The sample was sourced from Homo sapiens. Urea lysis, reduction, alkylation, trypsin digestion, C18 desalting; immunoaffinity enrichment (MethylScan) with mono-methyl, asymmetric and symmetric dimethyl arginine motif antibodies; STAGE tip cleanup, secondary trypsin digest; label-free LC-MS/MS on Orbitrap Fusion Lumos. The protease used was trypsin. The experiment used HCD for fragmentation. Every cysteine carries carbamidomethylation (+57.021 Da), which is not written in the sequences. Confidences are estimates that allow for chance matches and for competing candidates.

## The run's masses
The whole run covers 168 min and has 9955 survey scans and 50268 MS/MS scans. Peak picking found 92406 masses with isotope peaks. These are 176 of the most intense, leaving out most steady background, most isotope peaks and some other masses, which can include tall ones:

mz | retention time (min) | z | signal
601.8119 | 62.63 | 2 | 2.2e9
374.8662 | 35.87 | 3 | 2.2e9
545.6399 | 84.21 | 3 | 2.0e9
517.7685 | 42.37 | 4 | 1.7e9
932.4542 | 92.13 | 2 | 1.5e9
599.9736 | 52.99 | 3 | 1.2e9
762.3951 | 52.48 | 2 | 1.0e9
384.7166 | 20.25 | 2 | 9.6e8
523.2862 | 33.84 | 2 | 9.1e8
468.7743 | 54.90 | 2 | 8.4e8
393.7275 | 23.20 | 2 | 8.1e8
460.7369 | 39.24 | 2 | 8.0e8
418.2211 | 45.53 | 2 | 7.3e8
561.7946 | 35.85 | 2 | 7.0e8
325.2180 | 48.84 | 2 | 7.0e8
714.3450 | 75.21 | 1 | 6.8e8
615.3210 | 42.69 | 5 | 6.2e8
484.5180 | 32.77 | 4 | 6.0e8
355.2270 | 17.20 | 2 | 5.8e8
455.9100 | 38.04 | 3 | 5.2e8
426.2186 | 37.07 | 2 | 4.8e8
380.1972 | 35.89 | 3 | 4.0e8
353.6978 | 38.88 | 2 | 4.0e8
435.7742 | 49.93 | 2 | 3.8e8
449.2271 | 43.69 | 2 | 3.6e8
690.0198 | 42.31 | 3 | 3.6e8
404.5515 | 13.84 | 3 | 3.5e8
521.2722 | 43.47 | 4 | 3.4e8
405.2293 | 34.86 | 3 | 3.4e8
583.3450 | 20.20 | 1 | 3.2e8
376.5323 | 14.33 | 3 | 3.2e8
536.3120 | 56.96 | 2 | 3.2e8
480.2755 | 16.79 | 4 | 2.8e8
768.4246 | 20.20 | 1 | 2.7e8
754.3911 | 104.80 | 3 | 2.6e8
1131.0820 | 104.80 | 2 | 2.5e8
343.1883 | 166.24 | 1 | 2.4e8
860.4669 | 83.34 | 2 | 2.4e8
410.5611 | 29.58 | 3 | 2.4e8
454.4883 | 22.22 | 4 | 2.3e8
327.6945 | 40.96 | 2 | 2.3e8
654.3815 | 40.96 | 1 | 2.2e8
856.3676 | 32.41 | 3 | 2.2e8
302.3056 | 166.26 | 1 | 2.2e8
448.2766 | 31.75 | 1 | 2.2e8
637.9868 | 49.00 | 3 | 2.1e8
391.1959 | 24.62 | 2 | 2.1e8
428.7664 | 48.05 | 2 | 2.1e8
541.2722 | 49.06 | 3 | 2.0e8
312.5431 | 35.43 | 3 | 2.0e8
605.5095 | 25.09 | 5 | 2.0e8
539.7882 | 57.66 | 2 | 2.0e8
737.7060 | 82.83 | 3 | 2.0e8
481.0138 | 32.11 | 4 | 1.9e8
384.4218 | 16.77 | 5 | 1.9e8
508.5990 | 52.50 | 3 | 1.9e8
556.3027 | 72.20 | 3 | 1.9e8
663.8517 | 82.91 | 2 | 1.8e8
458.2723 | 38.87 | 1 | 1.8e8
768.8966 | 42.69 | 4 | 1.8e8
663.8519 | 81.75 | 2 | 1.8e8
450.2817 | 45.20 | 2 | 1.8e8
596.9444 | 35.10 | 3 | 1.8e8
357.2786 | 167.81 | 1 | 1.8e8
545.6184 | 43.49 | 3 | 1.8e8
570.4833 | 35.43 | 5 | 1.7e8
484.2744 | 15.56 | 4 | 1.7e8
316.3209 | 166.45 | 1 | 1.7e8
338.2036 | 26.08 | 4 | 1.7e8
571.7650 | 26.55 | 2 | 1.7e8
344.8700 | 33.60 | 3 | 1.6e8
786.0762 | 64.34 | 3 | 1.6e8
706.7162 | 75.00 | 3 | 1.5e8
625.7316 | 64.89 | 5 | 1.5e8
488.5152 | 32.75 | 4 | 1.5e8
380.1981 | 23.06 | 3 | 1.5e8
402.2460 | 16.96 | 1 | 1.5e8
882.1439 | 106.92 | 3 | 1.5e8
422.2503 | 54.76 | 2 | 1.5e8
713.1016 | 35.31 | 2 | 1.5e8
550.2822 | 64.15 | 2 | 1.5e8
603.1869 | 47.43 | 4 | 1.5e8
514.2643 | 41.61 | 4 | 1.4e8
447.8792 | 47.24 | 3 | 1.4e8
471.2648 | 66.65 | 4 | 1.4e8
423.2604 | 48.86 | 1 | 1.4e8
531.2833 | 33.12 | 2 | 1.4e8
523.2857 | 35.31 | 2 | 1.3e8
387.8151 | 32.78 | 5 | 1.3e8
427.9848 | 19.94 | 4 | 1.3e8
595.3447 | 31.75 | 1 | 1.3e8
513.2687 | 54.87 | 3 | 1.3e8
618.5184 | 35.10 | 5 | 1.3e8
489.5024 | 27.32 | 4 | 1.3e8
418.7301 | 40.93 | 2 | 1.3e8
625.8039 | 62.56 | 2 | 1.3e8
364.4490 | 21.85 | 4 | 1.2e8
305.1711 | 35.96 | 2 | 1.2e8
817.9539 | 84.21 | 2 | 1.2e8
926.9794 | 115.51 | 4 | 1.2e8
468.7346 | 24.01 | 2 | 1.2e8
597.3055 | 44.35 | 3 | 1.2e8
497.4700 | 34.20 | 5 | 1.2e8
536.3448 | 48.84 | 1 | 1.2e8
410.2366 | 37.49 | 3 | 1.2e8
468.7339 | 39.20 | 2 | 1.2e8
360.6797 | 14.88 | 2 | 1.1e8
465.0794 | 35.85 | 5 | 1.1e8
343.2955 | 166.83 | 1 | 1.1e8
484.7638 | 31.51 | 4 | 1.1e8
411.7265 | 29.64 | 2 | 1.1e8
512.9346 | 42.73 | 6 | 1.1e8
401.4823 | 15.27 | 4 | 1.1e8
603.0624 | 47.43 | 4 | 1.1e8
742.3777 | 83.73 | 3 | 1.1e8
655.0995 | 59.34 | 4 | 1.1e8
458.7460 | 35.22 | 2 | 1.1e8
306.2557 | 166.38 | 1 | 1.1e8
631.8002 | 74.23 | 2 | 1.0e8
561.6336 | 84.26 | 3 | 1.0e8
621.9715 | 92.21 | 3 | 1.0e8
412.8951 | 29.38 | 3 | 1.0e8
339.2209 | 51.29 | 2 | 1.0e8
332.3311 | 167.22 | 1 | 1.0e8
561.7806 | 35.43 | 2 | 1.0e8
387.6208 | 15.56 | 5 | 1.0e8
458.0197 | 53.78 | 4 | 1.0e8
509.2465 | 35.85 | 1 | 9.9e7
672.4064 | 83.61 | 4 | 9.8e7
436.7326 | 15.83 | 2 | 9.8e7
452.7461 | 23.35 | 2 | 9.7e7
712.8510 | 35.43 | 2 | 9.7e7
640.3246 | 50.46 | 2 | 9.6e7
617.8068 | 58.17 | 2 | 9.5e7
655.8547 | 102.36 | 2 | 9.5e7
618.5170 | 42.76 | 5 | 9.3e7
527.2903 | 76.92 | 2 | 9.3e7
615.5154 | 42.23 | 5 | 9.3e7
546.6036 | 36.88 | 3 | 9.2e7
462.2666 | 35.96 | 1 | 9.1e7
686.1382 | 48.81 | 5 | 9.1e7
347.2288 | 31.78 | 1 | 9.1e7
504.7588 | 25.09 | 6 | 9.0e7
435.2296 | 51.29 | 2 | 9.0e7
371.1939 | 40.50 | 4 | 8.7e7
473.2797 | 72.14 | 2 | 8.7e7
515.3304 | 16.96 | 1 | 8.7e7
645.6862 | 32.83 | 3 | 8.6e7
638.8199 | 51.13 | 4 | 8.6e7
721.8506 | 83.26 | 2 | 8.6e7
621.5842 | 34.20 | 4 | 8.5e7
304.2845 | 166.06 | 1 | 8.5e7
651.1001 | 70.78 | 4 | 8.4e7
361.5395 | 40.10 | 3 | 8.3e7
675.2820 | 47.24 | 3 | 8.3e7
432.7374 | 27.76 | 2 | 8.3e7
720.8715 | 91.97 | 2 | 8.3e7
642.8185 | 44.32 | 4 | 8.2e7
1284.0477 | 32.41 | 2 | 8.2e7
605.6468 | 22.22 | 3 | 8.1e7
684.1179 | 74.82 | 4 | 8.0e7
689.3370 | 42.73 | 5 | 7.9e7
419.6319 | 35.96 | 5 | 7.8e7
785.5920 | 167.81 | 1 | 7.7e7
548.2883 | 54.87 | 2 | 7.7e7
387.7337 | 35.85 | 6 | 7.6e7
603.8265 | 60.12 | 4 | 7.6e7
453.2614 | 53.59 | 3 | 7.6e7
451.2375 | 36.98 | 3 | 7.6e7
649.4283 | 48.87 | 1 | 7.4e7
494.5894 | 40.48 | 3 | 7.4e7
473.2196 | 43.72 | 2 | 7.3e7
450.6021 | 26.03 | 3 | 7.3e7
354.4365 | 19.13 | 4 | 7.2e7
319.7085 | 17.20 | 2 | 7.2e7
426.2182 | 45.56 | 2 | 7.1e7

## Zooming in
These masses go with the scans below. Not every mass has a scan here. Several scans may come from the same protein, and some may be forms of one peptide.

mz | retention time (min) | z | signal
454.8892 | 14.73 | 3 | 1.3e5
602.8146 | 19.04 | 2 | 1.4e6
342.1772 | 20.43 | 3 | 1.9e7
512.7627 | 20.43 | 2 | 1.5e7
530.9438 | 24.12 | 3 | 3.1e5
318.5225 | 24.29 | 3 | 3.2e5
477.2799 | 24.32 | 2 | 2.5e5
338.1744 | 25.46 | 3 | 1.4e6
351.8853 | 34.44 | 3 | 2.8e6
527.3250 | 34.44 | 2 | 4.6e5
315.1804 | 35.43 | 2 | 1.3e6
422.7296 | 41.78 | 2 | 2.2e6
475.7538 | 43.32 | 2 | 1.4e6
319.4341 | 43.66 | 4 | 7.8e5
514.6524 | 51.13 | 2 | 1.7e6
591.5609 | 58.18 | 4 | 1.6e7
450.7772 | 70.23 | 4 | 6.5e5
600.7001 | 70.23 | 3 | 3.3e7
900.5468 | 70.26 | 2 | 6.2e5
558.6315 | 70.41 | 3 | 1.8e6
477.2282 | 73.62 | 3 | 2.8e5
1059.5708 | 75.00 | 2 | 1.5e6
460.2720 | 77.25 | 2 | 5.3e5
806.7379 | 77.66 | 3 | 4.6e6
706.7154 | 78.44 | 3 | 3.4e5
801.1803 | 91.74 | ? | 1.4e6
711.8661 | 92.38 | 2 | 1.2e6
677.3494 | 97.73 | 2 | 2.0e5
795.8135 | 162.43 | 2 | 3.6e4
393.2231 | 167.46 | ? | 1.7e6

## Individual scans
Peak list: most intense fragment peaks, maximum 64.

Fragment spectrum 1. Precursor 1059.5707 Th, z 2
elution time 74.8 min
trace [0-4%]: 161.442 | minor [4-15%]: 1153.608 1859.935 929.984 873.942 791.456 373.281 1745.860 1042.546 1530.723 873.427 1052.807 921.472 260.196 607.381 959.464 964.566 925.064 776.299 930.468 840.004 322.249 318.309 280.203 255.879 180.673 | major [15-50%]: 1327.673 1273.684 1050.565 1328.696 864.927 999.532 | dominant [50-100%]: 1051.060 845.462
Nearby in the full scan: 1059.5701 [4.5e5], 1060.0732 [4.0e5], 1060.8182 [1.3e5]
ID: QLR(+28.03)YQQPGPGSSPSSFLLK (prob. 35%); or something else (prob. 65%)
Fragment assignments: 260.196 y2, 373.281 y3, 607.381 y5, 791.456 y7, 845.462 b6, 864.927 b16-NH3^2+, 873.427 b16^2+, 929.984 b17^2+, 999.532 b8, 1050.565 prec-H2O^2+, 1051.060 prec-NH3^2+, 1153.608 b10, 1273.684 y13, 1327.673 b12, 1745.860 b16

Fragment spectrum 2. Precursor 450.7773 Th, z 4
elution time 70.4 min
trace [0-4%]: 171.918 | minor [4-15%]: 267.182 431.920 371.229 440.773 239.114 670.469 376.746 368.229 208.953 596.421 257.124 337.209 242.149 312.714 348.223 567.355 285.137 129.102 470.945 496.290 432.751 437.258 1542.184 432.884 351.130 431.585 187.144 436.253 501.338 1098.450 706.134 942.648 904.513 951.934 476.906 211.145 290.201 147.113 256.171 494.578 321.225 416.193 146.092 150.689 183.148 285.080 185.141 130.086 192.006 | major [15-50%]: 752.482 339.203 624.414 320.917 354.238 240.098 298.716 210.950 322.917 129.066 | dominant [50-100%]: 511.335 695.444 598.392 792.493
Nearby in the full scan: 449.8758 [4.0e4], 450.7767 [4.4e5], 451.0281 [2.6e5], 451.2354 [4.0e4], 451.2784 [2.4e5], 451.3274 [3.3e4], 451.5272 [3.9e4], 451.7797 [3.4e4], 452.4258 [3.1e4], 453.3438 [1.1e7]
ID: VR(+28.03)INLQQQPPPLQIK (prob. 90%)
Fragment assignments: 129.102 y1-H2O, 130.086 y1-NH3, 147.113 y1, 183.148 internal-PL-CO, 211.145 internal-PL, 242.149 internal-LQ, 256.171 b4^2+, 257.124 internal-QQ, 267.182 b2-NH3, 312.714 b5^2+, 339.203 internal-PLQ, 348.223 y6^2+, 368.229 b6-NH3^2+, 371.229 y3-NH3, 376.746 b6^2+, 436.253 internal-PPLQ, 440.773 b7^2+, 496.290 b8-NH3^2+, 501.338 y4, 511.335 b4, 596.421 a5, 598.392 y5, 624.414 b5, 695.444 y6, 752.482 b6, 792.493 y7

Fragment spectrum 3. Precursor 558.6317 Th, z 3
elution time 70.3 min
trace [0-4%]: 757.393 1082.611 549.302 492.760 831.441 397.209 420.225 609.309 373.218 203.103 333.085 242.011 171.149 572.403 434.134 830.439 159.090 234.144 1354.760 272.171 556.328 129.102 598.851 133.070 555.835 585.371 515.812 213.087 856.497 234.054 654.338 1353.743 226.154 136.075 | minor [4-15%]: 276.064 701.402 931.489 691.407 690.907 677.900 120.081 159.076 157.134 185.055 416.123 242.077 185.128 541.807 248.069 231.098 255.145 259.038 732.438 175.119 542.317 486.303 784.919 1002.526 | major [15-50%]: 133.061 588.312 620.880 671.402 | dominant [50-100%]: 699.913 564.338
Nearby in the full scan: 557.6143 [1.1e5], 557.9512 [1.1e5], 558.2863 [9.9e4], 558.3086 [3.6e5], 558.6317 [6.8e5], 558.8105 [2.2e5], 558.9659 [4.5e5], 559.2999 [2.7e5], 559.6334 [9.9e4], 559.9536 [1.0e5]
ID: DCGTLPNR(+28.03)FVITPR (prob. 85%); or something else (prob. 15%)
Fragment assignments: 120.081 imm. F, 159.076 internal-GT, 175.119 y1, 248.069 a2, 255.145 y2-NH3, 272.171 y2, 276.064 b2, 333.085 b3, 373.218 y3, 416.123 b4-H2O, 434.134 b4, 486.303 y4, 515.812 y8^2+, 564.338 y9^2+, 585.371 y5, 620.880 y10^2+, 671.402 y11^2+, 690.907 y12-H2O^2+, 691.407 y12-NH3^2+, 699.913 y12^2+, 732.438 y6

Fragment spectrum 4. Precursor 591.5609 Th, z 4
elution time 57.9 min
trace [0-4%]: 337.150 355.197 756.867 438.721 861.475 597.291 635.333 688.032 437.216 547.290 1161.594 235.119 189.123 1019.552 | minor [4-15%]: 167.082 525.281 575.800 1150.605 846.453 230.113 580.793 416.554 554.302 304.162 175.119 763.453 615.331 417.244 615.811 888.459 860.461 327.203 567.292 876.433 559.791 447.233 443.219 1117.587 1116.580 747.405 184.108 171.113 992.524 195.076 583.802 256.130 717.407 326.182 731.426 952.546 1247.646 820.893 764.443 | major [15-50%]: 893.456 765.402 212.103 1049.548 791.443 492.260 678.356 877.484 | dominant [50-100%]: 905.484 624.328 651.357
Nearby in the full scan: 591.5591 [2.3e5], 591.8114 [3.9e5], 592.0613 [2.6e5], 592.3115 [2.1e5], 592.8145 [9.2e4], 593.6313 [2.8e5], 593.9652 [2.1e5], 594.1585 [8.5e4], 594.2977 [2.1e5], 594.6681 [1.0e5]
ID: STAR(+14.02)FTLNPNPTGVQNPHIER (prob. 75%); or something else (prob. 25%)
Fragment assignments: 175.119 y1, 184.108 internal-NP-CO, 212.103 internal-NP, 235.119 internal-PH, 256.130 internal-PTG, 304.162 y2, 326.182 y5^2+, 355.197 internal-PTGV, 416.554 y11^3+, 417.244 y3, 438.721 y7-NH3^2+, 447.233 y7^2+, 525.281 y9^2+, 554.302 y4, 567.292 y10-NH3^2+, 575.800 y10^2+, 615.331 y11-H2O^2+, 615.811 y11-NH3^2+, 624.328 y11^2+, 651.357 y5, 678.356 b6, 765.402 y6, 791.443 b7, 876.433 y7-NH3, 877.484 a8, 888.459 b8-NH3, 893.456 y7, 905.484 b8, 992.524 y8, 1049.548 y9, 1116.580 b10, 1117.587 b10 M+1, 1150.605 y10, 1247.646 y11

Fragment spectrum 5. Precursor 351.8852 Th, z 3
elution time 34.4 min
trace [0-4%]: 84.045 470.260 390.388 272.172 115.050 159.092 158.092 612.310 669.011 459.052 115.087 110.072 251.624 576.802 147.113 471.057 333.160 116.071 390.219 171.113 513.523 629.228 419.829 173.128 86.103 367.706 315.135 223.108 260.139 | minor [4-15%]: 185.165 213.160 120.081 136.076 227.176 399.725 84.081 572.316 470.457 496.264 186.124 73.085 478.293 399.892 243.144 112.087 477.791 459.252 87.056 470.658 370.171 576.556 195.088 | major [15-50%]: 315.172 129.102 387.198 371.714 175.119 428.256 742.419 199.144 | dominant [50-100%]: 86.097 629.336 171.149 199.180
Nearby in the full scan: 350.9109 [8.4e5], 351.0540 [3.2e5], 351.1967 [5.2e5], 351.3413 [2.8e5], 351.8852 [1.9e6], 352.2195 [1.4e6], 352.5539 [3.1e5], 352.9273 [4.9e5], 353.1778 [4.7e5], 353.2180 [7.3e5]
ID: VVLIGGKPDR (prob. 99%)
Fragment assignments: 84.081 imm. K-NH3, 86.097 imm. L/I, 87.056 internal-GG-CO, 112.087 imm. R-NH3, 115.050 internal-GG, 158.092 y1-NH3, 171.113 internal-IG, 171.149 a2, 175.119 y1, 185.165 internal-VL-CO, 186.124 internal-GK, 199.144 b2, 199.180 internal-LI-CO, 213.160 internal-VL, 227.176 internal-LI, 243.144 internal-GGK, 315.172 y6^2+, 370.171 y3-NH3, 371.714 y7^2+, 387.198 y3, 428.256 y8^2+, 477.791 y9^2+, 478.293 y9^2+ M+1, 572.316 y5, 612.310 y6-NH3, 629.336 y6, 742.419 y7

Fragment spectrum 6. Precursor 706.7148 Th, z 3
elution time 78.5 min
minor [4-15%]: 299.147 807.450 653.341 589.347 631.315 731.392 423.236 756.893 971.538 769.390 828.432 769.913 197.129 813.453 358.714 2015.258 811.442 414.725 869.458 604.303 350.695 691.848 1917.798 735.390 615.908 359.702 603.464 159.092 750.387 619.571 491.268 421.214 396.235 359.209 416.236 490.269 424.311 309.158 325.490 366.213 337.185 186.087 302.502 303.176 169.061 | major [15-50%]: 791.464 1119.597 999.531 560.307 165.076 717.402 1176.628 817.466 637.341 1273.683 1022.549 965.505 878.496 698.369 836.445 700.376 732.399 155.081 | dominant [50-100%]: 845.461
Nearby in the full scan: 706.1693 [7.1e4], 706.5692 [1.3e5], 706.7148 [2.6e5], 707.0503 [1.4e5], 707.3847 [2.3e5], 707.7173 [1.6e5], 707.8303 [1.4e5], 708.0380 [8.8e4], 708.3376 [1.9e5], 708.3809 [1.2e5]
ID: QLR(+28.03)YQQPGPGSSPSSFLLK (prob. 35%); or something else (prob. 65%)
Fragment assignments: 155.081 internal-PG, 350.695 b5-NH3^2+, 359.209 b5^2+, 396.235 y7^2+, 414.725 b6-NH3^2+, 423.236 b6^2+, 491.268 b8-H2O^2+, 560.307 y11^2+, 589.347 b4, 637.341 y13^2+, 700.376 b5-NH3, 717.402 b5, 756.893 y15-NH3^2+, 791.464 y7, 817.466 a6, 828.432 b6-NH3, 845.461 b6, 878.496 y8, 971.538 a8, 999.531 b8, 1022.549 y10, 1119.597 y11, 1176.628 y12, 1273.683 y13

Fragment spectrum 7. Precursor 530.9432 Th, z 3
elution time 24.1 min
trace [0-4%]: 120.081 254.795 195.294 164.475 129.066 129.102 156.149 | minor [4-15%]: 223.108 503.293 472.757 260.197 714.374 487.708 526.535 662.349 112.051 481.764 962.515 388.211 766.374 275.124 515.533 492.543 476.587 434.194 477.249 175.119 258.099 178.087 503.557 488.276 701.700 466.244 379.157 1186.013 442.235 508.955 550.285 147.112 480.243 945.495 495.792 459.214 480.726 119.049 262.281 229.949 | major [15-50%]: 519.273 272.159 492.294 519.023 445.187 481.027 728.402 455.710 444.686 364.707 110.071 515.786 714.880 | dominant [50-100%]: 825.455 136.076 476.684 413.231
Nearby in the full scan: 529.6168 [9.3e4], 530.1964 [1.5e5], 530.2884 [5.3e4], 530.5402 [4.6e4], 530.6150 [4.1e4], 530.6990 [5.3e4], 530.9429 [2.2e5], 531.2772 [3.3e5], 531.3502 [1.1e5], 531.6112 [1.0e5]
ID: YSQIHHPPQASVAR (prob. 99%)
Fragment assignments: 110.071 imm. H, 136.076 imm. Y, 175.119 y1, 223.108 a2, 275.124 internal-HH, 364.707 y7^2+, 379.157 b3, 388.211 internal-IHH, 413.231 y8^2+, 472.757 y9-H2O^2+, 476.587 y13^3+, 481.764 y9^2+, 503.293 y5, 550.285 y10^2+, 662.349 y12-NH3^2+, 714.374 y13^2+, 714.880 y13^2+ M+1, 728.402 y7, 766.374 b6, 825.455 y8, 945.495 y9-NH3, 962.515 y9

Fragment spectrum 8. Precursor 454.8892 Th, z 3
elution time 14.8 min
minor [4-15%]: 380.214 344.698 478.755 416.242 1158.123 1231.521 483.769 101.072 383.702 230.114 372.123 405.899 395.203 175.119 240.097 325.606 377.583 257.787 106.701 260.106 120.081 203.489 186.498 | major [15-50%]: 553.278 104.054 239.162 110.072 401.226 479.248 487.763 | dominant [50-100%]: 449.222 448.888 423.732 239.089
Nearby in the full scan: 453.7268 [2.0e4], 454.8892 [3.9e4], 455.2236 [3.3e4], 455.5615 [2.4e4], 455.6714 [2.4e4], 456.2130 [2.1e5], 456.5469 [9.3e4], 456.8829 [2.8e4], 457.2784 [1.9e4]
ID: QEMQSAGSQR(+28.03)GR (prob. 80%); or something else (prob. 20%)
Fragment assignments: 101.072 a1, 104.054 imm. M, 175.119 y1, 230.114 a2, 240.097 b2-H2O, 260.106 internal-MQ, 344.698 y6^2+, 372.123 b3-NH3, 380.214 y7^2+, 423.732 y8^2+, 448.888 prec-H2O^3+, 449.222 prec-NH3^3+, 478.755 y9-H2O^2+, 479.248 y9-NH3^2+, 487.763 y9^2+, 553.278 y10^2+

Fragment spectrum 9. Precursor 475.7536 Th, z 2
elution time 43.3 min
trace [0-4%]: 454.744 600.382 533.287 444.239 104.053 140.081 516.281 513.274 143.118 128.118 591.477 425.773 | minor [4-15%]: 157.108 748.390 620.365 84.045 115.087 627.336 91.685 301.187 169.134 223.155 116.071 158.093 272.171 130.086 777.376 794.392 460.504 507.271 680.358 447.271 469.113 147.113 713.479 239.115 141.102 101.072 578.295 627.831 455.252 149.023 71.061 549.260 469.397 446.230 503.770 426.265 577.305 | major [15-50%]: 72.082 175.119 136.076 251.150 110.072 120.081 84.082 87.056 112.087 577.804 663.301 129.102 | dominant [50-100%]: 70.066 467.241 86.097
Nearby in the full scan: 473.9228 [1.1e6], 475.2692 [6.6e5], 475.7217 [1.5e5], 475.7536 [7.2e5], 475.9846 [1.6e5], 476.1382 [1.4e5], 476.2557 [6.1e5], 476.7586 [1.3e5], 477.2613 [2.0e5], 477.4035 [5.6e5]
ID: RNFMNIR (prob. 95%)
Fragment assignments: 86.097 imm. L/I, 87.056 imm. N, 104.053 imm. M, 112.087 imm. R-NH3, 120.081 imm. F, 157.108 y1-H2O, 158.093 y1-NH3, 175.119 y1, 467.241 prec-NH3^2+, 533.287 y4, 549.260 b4, 663.301 b5, 680.358 y5, 777.376 y6-NH3, 794.392 y6

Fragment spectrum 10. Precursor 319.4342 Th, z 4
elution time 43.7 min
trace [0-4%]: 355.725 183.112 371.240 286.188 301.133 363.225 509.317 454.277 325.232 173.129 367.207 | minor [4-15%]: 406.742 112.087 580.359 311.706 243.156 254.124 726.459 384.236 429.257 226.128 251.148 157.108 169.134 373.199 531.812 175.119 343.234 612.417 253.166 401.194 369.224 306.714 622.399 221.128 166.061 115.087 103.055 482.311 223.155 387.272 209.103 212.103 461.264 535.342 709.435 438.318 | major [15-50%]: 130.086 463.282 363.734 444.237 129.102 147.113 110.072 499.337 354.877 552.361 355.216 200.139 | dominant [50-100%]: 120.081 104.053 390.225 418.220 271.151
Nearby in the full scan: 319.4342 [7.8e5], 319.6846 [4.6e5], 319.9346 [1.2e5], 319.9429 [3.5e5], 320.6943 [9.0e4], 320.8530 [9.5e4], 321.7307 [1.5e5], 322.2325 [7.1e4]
ID: RNFMNIRPVK (prob. 99%)
Fragment assignments: 104.053 imm. M, 112.087 imm. R-NH3, 120.081 imm. F, 129.102 y1-H2O, 130.086 y1-NH3, 147.113 y1, 243.156 a2, 254.124 b2-NH3, 271.151 b2, 306.714 y5^2+, 343.234 y3, 355.216 y6-NH3^2+, 363.734 y6^2+, 384.236 internal-NIR, 390.225 a3, 401.194 b3-NH3, 418.220 b3, 429.257 y7^2+, 482.311 y4-NH3, 499.337 y4, 612.417 y5, 709.435 y6-NH3, 726.459 y6

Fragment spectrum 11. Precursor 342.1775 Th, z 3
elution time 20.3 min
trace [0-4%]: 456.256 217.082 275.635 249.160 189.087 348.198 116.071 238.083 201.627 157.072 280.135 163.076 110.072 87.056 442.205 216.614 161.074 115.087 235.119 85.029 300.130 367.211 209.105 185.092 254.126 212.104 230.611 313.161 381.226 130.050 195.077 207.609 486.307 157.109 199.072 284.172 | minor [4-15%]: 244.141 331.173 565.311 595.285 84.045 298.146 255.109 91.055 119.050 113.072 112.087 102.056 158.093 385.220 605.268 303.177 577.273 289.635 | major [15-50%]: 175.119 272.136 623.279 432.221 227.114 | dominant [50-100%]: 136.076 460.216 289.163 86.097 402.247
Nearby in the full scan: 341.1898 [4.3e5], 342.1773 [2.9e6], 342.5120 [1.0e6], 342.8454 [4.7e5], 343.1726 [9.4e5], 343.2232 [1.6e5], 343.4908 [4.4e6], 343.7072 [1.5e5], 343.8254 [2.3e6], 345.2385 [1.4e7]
ID: SRSEYLNR (prob. 99%)
Fragment assignments: 84.045 imm. E-H2O, 86.097 imm. L/I, 87.056 imm. N, 102.056 imm. E, 112.087 imm. R-NH3, 136.076 imm. Y, 157.109 y1-H2O, 158.093 y1-NH3, 175.119 y1, 189.087 internal-SE-CO, 199.072 internal-SE-H2O, 201.627 y3^2+, 217.082 internal-SE, 227.114 b2-NH3, 230.611 b4^2+, 244.141 b2, 272.136 y2-NH3, 289.163 y2, 303.177 a3, 313.161 b3-H2O, 331.173 b3, 385.220 y3-NH3, 402.247 y3, 432.221 a4, 442.205 b4-H2O, 460.216 b4, 565.311 y4, 595.285 a5, 605.268 b5-H2O, 623.279 b5

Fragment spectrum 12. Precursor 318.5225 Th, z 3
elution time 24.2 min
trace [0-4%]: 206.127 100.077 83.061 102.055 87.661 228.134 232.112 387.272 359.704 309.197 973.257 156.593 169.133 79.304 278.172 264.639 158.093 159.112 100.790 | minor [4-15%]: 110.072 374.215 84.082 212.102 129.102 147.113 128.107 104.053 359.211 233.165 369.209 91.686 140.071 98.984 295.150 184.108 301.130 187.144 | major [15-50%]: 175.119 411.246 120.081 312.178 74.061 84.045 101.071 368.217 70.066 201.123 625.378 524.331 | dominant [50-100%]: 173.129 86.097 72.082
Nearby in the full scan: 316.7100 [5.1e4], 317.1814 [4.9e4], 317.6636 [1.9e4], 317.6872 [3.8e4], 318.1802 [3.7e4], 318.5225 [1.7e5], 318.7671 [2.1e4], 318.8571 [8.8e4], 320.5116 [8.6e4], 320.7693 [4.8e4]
ID: TVQTIVHR (prob. 99%)
Fragment assignments: 72.082 imm. V, 74.061 a1, 84.045 imm. Q-NH3, 86.097 imm. L/I, 101.071 imm. Q, 110.072 imm. H, 156.593 y2^2+, 158.093 y1-NH3, 173.129 a2, 175.119 y1, 201.123 b2, 206.127 y3^2+, 228.134 internal-VQ, 295.150 y2-NH3, 312.178 y2, 368.217 y6-H2O^2+, 411.246 y3, 524.331 y4, 625.378 y5

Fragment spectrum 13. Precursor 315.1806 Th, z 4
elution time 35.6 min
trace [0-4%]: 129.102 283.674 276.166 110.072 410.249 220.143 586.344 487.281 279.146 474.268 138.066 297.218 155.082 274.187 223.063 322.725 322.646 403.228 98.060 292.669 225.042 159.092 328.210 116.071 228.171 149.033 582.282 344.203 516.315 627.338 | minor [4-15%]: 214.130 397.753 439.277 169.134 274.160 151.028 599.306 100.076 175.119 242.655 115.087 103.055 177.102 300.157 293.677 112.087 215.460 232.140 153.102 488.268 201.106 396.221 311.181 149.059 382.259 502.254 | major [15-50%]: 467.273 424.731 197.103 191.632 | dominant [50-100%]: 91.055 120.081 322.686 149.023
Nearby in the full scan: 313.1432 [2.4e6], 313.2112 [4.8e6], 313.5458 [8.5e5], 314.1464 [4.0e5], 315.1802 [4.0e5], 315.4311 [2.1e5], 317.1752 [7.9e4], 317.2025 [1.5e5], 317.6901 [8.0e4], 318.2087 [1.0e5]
ID: GRPVGFPMR(+28.03)GR (prob. 85%); or something else (prob. 15%)
Fragment assignments: 112.087 imm. R-NH3, 120.081 imm. F, 175.119 y1, 197.103 b2-NH3, 214.130 b2, 215.460 y5^3+, 232.140 y2, 274.160 y4^2+, 311.181 b3, 322.686 y5^2+, 382.259 a4, 396.221 y6^2+, 410.249 b4, 424.731 y7^2+, 439.277 a5, 467.273 b5, 474.268 y8^2+, 627.338 y5-NH3

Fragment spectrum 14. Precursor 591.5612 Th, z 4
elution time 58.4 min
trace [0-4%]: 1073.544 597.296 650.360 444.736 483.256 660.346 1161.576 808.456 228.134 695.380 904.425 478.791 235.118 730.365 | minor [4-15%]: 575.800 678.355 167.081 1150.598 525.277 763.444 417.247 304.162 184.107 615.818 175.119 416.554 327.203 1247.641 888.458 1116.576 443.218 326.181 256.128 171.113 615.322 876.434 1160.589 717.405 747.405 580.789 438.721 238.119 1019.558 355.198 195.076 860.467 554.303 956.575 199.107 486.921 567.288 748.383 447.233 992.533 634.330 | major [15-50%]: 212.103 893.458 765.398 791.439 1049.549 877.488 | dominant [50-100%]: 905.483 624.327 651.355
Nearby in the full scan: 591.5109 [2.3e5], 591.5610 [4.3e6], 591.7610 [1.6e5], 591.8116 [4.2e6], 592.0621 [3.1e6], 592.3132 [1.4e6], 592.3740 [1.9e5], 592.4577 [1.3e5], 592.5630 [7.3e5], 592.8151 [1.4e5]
ID: STAR(+14.02)FTLNPNPTGVQNPHIER (prob. 75%); or something else (prob. 25%)
Fragment assignments: 171.113 internal-PT-CO, 175.119 y1, 184.107 internal-NP-CO, 199.107 internal-PT, 212.103 internal-NP, 228.134 internal-LN, 235.118 internal-PH, 238.119 internal-PTG-H2O, 256.128 internal-PTG, 304.162 y2, 326.181 y5^2+, 355.198 internal-PTGV, 416.554 y11^3+, 417.247 y3, 438.721 y7-NH3^2+, 444.736 b8-NH3^2+, 447.233 y7^2+, 483.256 internal-PTGVQ, 486.921 y13^3+, 525.277 y9^2+, 554.303 y4, 567.288 y10-NH3^2+, 575.800 y10^2+, 597.296 internal-PTGVQN, 615.322 y11-H2O^2+, 615.818 y11-NH3^2+, 624.327 y11^2+, 634.330 y5-NH3, 650.360 a6, 651.355 y5, 660.346 b6-H2O, 678.355 b6, 730.365 b20^3+, 763.444 a7, 765.398 y6, 791.439 b7, 876.434 y7-NH3, 877.488 a8, 888.458 b8-NH3, 893.458 y7, 905.483 b8, 992.533 y8, 1049.549 y9, 1116.576 b10, 1150.598 y10, 1247.641 y11

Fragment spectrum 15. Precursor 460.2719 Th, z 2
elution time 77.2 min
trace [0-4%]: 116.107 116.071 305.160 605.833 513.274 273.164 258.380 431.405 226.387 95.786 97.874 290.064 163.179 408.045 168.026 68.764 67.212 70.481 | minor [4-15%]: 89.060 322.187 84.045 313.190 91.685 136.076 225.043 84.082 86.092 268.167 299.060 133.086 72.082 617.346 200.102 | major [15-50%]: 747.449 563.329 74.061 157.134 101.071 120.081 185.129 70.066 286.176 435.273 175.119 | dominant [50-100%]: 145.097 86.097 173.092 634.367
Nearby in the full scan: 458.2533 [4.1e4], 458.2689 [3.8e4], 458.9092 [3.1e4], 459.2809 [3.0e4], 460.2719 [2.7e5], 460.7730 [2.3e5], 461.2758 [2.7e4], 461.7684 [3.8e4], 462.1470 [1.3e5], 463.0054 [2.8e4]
ID: TALAQIFR (prob. 99%)
Fragment assignments: 74.061 a1, 84.045 imm. Q-NH3, 86.097 imm. L/I, 101.071 imm. Q, 120.081 imm. F, 145.097 a2, 157.134 internal-AL-CO, 173.092 b2, 175.119 y1, 185.129 internal-AL, 200.102 internal-AQ, 268.167 b3-H2O, 286.176 b3, 305.160 y2-NH3, 322.187 y2, 435.273 y3, 563.329 y4, 617.346 y5-NH3, 634.367 y5, 747.449 y6

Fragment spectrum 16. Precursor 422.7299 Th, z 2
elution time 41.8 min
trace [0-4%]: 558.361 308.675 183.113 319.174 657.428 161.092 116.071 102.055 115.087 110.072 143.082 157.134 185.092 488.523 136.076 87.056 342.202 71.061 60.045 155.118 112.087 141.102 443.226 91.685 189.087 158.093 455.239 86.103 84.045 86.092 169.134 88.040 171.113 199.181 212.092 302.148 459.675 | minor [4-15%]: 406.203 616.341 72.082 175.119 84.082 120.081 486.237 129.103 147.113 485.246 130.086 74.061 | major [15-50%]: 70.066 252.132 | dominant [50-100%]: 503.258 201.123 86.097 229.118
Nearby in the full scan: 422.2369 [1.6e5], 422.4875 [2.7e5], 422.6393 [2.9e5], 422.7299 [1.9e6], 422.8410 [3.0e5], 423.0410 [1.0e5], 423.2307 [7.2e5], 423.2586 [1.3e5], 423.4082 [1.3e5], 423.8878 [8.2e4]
ID: DLLPSGSR (prob. 99%)
Fragment assignments: 60.045 imm. S, 70.066 imm. P, 86.097 imm. L/I, 88.040 a1, 112.087 imm. R-NH3, 158.093 y1-NH3, 175.119 y1, 185.092 internal-PS, 201.123 a2, 229.118 b2, 252.132 y5^2+, 302.148 y3-NH3, 308.675 y6^2+, 319.174 y3, 342.202 b3, 406.203 y4, 485.246 y5-H2O, 503.258 y5, 616.341 y6

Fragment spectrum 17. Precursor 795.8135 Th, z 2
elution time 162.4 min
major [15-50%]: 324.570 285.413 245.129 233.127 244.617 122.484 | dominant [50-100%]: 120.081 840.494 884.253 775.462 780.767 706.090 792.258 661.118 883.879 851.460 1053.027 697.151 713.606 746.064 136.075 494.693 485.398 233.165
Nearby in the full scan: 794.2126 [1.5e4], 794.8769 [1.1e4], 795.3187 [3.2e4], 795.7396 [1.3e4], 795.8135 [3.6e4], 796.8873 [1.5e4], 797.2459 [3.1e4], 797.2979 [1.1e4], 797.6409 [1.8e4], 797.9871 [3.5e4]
ID: no confident match

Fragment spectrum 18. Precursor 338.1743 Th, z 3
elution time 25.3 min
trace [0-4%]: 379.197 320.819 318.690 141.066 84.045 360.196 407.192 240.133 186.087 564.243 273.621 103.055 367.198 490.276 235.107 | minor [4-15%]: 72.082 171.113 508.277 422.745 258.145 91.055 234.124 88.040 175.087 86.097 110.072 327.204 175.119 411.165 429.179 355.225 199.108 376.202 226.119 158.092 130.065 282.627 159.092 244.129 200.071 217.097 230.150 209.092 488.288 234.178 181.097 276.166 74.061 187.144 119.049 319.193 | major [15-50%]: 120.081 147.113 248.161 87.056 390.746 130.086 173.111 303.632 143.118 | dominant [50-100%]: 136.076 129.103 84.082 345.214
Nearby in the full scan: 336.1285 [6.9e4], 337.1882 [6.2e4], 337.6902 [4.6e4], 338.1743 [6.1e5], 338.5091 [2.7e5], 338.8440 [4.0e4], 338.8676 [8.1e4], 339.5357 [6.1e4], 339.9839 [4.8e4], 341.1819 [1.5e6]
ID: NFNETFLK (prob. 30%); or something else (prob. 70%)
Fragment assignments: 74.061 y1^2+, 84.045 imm. E-H2O, 84.082 imm. K-NH3, 86.097 imm. L/I, 87.056 a1, 120.081 imm. F, 129.103 y1-H2O, 130.086 y1-NH3, 147.113 y1, 234.124 a2, 367.198 y6-H2O^2+, 376.202 y6^2+

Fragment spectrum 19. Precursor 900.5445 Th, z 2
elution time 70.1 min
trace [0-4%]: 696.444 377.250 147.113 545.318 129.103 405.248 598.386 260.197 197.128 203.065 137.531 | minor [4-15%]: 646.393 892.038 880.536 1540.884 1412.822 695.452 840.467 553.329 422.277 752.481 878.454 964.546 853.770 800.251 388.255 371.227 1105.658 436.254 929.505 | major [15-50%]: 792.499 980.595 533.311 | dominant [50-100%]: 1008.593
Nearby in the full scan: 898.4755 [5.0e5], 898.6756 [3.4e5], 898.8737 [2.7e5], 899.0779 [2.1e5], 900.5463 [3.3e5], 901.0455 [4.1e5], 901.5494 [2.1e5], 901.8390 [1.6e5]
Same neutral mass as scan 2, at another charge and at about the same time. Recurring here: that scan's b6, y1, y5, y6 and y7.
ID: VR(+28.03)INLQQQPPPLQIK (prob. 80%); or something else (prob. 20%)
Fragment assignments: 129.103 y1-H2O, 147.113 y1, 260.197 y2, 371.227 y3-NH3, 388.255 y3, 405.248 internal-PPPL, 436.254 internal-PPLQ, 533.311 internal-PPPLQ, 553.329 b9^2+, 598.386 y5, 646.393 internal-PPPLQI, 695.452 y6, 752.481 b6, 792.499 y7, 880.536 b7, 892.038 prec-NH3^2+, 980.595 a8, 1008.593 b8, 1105.658 b9, 1412.822 b12, 1540.884 b13

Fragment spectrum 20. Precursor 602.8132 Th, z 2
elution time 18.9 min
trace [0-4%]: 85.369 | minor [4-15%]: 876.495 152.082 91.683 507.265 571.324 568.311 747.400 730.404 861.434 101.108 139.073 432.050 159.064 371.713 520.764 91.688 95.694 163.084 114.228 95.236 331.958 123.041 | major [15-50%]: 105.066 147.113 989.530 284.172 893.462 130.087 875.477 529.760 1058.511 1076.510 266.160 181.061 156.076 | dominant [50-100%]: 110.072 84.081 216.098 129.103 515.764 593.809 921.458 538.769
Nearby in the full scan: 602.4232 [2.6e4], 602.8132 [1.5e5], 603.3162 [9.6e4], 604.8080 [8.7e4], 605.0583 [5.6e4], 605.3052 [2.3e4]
ID: no peptide assigned

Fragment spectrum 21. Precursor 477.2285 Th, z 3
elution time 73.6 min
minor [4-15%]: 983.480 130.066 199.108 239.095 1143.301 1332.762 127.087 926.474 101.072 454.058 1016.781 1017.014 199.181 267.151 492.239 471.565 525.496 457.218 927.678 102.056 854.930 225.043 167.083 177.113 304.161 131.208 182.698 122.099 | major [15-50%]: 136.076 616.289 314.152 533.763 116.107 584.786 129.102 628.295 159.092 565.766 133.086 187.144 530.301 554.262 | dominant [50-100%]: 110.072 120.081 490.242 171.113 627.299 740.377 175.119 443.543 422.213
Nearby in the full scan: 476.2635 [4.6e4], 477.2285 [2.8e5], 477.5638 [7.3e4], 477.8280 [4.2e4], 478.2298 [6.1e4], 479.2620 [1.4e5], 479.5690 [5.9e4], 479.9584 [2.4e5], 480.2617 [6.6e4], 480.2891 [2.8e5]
ID: TPTM(+15.99)GWLHWER (prob. 99%)
Fragment assignments: 102.056 imm. E, 110.072 imm. H, 159.092 imm. W, 171.113 a2, 175.119 y1, 199.108 b2, 304.161 y2, 314.152 y4^2+, 443.543 y10^3+, 490.242 y3, 492.239 y7^2+, 533.763 y8-CH4SO^2+, 565.766 y8^2+, 616.289 y9^2+, 627.299 y4, 740.377 y5, 926.474 y6, 983.480 y7

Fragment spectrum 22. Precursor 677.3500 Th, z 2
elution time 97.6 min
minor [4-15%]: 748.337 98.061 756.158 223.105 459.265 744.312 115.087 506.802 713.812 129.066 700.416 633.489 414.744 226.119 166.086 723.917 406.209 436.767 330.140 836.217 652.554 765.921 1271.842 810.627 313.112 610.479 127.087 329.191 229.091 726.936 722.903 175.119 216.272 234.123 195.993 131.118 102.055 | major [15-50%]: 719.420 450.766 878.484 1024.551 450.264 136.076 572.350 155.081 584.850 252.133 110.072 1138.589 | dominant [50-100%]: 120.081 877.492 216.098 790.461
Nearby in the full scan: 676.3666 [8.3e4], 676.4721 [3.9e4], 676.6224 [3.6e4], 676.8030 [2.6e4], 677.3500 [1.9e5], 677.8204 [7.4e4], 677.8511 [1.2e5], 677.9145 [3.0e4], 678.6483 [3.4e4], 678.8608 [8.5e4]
ID: TNNFSAFLANVR (prob. 99%)
Fragment assignments: 120.081 imm. F, 175.119 y1, 216.098 b2, 229.091 internal-NN, 313.112 b3-NH3, 330.140 b3, 459.265 y4, 572.350 y5, 719.420 y6, 790.461 y7, 877.492 y8, 1024.551 y9, 1138.589 y10

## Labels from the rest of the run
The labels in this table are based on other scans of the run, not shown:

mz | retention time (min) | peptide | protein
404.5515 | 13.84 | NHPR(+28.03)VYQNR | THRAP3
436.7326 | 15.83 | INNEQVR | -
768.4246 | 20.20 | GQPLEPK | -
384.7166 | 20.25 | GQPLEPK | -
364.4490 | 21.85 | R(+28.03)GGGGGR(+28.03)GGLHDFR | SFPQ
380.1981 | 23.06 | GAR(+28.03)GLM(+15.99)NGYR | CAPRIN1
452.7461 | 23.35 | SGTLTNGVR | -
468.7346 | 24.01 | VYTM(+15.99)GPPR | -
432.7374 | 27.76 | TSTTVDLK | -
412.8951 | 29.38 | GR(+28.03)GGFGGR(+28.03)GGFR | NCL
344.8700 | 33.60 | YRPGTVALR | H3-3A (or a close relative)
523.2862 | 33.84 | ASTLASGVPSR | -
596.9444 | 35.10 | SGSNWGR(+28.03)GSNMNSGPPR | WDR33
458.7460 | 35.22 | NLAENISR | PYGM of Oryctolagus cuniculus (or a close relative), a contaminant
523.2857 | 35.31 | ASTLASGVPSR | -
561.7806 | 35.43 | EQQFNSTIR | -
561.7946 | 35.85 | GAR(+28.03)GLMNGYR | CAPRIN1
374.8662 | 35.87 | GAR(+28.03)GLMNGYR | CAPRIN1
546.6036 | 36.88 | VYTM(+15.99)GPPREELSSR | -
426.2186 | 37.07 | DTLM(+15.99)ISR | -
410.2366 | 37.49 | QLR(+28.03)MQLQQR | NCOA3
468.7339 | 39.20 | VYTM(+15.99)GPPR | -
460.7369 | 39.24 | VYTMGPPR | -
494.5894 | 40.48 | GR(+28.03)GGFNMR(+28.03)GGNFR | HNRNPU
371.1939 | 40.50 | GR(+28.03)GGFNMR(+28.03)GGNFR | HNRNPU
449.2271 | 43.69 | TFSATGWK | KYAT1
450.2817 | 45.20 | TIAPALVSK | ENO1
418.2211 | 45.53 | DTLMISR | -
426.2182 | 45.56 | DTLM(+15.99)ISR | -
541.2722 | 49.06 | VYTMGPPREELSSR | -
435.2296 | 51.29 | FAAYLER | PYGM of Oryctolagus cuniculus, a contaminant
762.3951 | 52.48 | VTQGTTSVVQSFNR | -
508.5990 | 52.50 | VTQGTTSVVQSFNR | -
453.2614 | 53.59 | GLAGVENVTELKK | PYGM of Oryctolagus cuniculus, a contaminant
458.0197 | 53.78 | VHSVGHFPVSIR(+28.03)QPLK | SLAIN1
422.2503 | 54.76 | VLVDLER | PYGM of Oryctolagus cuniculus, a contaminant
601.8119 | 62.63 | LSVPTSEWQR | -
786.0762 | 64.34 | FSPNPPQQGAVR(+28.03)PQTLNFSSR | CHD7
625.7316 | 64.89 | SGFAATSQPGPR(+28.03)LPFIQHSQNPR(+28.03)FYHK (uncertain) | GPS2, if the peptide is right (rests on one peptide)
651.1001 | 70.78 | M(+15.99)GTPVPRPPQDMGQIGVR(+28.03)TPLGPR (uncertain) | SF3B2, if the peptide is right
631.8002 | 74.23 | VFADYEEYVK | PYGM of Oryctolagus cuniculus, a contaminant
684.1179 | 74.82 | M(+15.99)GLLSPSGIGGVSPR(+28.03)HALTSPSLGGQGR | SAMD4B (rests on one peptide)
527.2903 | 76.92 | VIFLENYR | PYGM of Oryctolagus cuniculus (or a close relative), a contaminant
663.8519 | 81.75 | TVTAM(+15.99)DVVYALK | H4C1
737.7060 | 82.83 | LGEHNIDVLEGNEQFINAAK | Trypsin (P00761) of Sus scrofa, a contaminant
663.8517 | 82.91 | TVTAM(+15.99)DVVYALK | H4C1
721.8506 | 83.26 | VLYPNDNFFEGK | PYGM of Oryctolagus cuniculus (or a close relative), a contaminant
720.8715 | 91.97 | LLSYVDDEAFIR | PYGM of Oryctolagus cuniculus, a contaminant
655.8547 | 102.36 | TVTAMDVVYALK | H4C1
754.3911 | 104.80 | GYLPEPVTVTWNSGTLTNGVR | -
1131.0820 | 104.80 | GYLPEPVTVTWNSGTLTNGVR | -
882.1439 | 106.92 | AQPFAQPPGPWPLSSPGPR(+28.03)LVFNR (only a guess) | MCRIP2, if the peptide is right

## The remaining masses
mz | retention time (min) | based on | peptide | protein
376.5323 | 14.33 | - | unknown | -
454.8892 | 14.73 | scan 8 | QEMQSAGSQR(+28.03)GR (uncertain) | HNRNPA3, if the peptide is right
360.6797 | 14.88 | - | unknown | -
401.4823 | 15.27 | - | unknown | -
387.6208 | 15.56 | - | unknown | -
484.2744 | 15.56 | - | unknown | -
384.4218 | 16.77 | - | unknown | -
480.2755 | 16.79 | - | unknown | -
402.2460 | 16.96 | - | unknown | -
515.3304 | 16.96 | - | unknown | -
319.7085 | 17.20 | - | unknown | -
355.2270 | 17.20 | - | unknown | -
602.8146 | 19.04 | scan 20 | unknown | -
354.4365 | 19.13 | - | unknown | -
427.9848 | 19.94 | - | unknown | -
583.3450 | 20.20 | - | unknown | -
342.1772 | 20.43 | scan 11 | SRSEYLNR | NOP2
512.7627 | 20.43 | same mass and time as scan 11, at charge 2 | SRSEYLNR | NOP2
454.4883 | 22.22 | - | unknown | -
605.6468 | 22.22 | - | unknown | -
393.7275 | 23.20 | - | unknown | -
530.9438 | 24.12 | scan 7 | YSQIHHPPQASVAR | ERBIN
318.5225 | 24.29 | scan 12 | TVQTIVHR | ERBIN
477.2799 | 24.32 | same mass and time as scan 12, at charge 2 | TVQTIVHR | ERBIN
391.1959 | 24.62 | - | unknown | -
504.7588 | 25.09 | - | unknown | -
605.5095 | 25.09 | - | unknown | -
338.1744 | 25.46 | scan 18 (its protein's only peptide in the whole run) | NFNETFLK (only a guess) | NAA15, if the peptide is right (rests on one peptide)
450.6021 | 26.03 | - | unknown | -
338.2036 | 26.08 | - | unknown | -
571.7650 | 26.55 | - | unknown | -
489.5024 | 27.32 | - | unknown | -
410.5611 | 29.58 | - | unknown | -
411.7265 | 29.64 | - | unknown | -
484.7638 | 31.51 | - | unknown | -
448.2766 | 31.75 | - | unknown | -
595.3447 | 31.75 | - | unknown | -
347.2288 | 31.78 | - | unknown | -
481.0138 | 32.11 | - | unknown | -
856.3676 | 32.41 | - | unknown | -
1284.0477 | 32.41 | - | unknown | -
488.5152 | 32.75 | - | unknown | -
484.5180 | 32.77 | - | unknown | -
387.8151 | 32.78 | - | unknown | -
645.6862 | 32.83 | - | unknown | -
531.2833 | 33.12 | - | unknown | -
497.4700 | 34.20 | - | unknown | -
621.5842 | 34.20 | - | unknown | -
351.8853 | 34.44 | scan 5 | VVLIGGKPDR | HNRNPK
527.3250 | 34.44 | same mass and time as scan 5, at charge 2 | VVLIGGKPDR | HNRNPK
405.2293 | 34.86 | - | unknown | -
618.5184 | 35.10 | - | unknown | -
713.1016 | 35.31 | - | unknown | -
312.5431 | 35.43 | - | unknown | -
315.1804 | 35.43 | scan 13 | GRPVGFPMR(+28.03)GR | HNRNPK
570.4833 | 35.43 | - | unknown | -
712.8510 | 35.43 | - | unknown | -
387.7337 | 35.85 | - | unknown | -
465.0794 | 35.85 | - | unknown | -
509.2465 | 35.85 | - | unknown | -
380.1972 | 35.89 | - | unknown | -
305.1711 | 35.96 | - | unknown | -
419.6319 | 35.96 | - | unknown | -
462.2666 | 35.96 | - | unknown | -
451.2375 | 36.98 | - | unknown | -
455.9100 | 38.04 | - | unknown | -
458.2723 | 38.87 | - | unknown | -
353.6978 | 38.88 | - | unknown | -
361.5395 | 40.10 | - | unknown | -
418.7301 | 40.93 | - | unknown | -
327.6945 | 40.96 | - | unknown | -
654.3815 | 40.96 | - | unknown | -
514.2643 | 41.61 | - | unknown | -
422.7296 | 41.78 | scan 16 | DLLPSGSR | MIA3
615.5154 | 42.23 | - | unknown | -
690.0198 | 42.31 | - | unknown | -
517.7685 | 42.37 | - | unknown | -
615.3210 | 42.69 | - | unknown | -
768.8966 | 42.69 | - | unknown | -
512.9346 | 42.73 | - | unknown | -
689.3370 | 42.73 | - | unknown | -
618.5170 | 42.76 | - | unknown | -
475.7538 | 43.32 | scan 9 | RNFMNIR | OAS3
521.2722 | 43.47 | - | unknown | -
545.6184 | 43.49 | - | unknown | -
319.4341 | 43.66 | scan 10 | RNFMNIRPVK | OAS3
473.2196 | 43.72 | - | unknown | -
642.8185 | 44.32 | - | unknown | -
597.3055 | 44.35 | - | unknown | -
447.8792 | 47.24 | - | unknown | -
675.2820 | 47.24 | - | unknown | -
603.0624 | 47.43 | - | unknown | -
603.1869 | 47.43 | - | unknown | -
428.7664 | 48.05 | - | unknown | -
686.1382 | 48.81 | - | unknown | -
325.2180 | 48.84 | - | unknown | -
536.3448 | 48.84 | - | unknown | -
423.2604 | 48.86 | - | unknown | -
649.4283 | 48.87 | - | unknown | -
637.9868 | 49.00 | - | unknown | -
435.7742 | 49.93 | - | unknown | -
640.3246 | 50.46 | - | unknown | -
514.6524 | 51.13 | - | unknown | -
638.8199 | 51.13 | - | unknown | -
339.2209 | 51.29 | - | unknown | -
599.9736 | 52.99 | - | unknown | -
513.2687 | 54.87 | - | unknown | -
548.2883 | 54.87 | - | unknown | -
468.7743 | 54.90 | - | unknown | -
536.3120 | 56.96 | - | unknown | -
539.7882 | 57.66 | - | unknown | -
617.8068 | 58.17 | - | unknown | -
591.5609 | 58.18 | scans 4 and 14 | STAR(+14.02)FTLNPNPTGVQNPHIER (uncertain) | MAP2K4, if the peptide is right
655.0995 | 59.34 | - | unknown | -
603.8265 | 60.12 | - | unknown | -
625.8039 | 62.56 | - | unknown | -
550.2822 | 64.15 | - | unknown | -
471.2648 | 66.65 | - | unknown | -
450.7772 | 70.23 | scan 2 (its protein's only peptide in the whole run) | VR(+28.03)INLQQQPPPLQIK | TOX4 (rests on one peptide)
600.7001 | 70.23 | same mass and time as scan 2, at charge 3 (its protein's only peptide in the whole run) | VR(+28.03)INLQQQPPPLQIK | TOX4 (rests on one peptide)
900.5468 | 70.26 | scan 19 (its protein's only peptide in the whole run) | VR(+28.03)INLQQQPPPLQIK (uncertain) | TOX4, if the peptide is right (rests on one peptide)
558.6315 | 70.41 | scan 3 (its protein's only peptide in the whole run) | DCGTLPNR(+28.03)FVITPR | POM121 (rests on one peptide)
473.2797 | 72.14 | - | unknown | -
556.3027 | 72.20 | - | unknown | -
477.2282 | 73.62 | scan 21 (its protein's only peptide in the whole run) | TPTM(+15.99)GWLHWER | GLA (rests on one peptide)
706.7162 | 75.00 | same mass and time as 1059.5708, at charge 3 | QLR(+28.03)YQQPGPGSSPSSFLLK (only a guess) | ADAR, if the peptide is right
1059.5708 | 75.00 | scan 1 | QLR(+28.03)YQQPGPGSSPSSFLLK (only a guess) | ADAR, if the peptide is right
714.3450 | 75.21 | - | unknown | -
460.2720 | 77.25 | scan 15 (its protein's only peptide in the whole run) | TALAQIFR | IFT27 (rests on one peptide)
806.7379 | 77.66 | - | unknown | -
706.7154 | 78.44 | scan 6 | QLR(+28.03)YQQPGPGSSPSSFLLK (only a guess) | ADAR, if the peptide is right
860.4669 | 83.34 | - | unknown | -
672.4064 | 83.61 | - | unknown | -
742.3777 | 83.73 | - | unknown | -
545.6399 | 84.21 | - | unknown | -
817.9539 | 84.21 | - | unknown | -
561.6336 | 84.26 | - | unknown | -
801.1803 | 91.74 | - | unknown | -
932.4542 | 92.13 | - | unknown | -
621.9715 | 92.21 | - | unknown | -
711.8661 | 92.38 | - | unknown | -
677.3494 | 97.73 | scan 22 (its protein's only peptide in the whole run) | TNNFSAFLANVR | SPC25 (rests on one peptide)
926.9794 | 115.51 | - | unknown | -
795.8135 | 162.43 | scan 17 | unknown | -
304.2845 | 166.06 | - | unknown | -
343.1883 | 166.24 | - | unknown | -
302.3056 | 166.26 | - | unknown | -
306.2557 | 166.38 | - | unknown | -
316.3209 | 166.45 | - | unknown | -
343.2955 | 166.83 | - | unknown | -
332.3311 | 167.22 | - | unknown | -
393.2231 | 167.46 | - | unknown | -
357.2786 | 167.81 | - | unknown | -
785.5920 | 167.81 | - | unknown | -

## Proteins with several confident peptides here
- Scans 5 and 13: 2 peptides of Heterogeneous nuclear ribonucleoprotein K (HNRNPK, P61978). These scans cover residues 192-201 and 248-258 of its 463 residues.
- Scans 7 and 12: 2 peptides of Erbin (ERBIN, Q96RT1). These scans cover residues 497-504 and 1270-1283 of its 1412 residues.
- Scans 9 and 10: 2 peptides of 2'-5'-oligoadenylate synthase 3 (OAS3, Q9Y6K5). These scans cover residues 588-597 of its 1087 residues.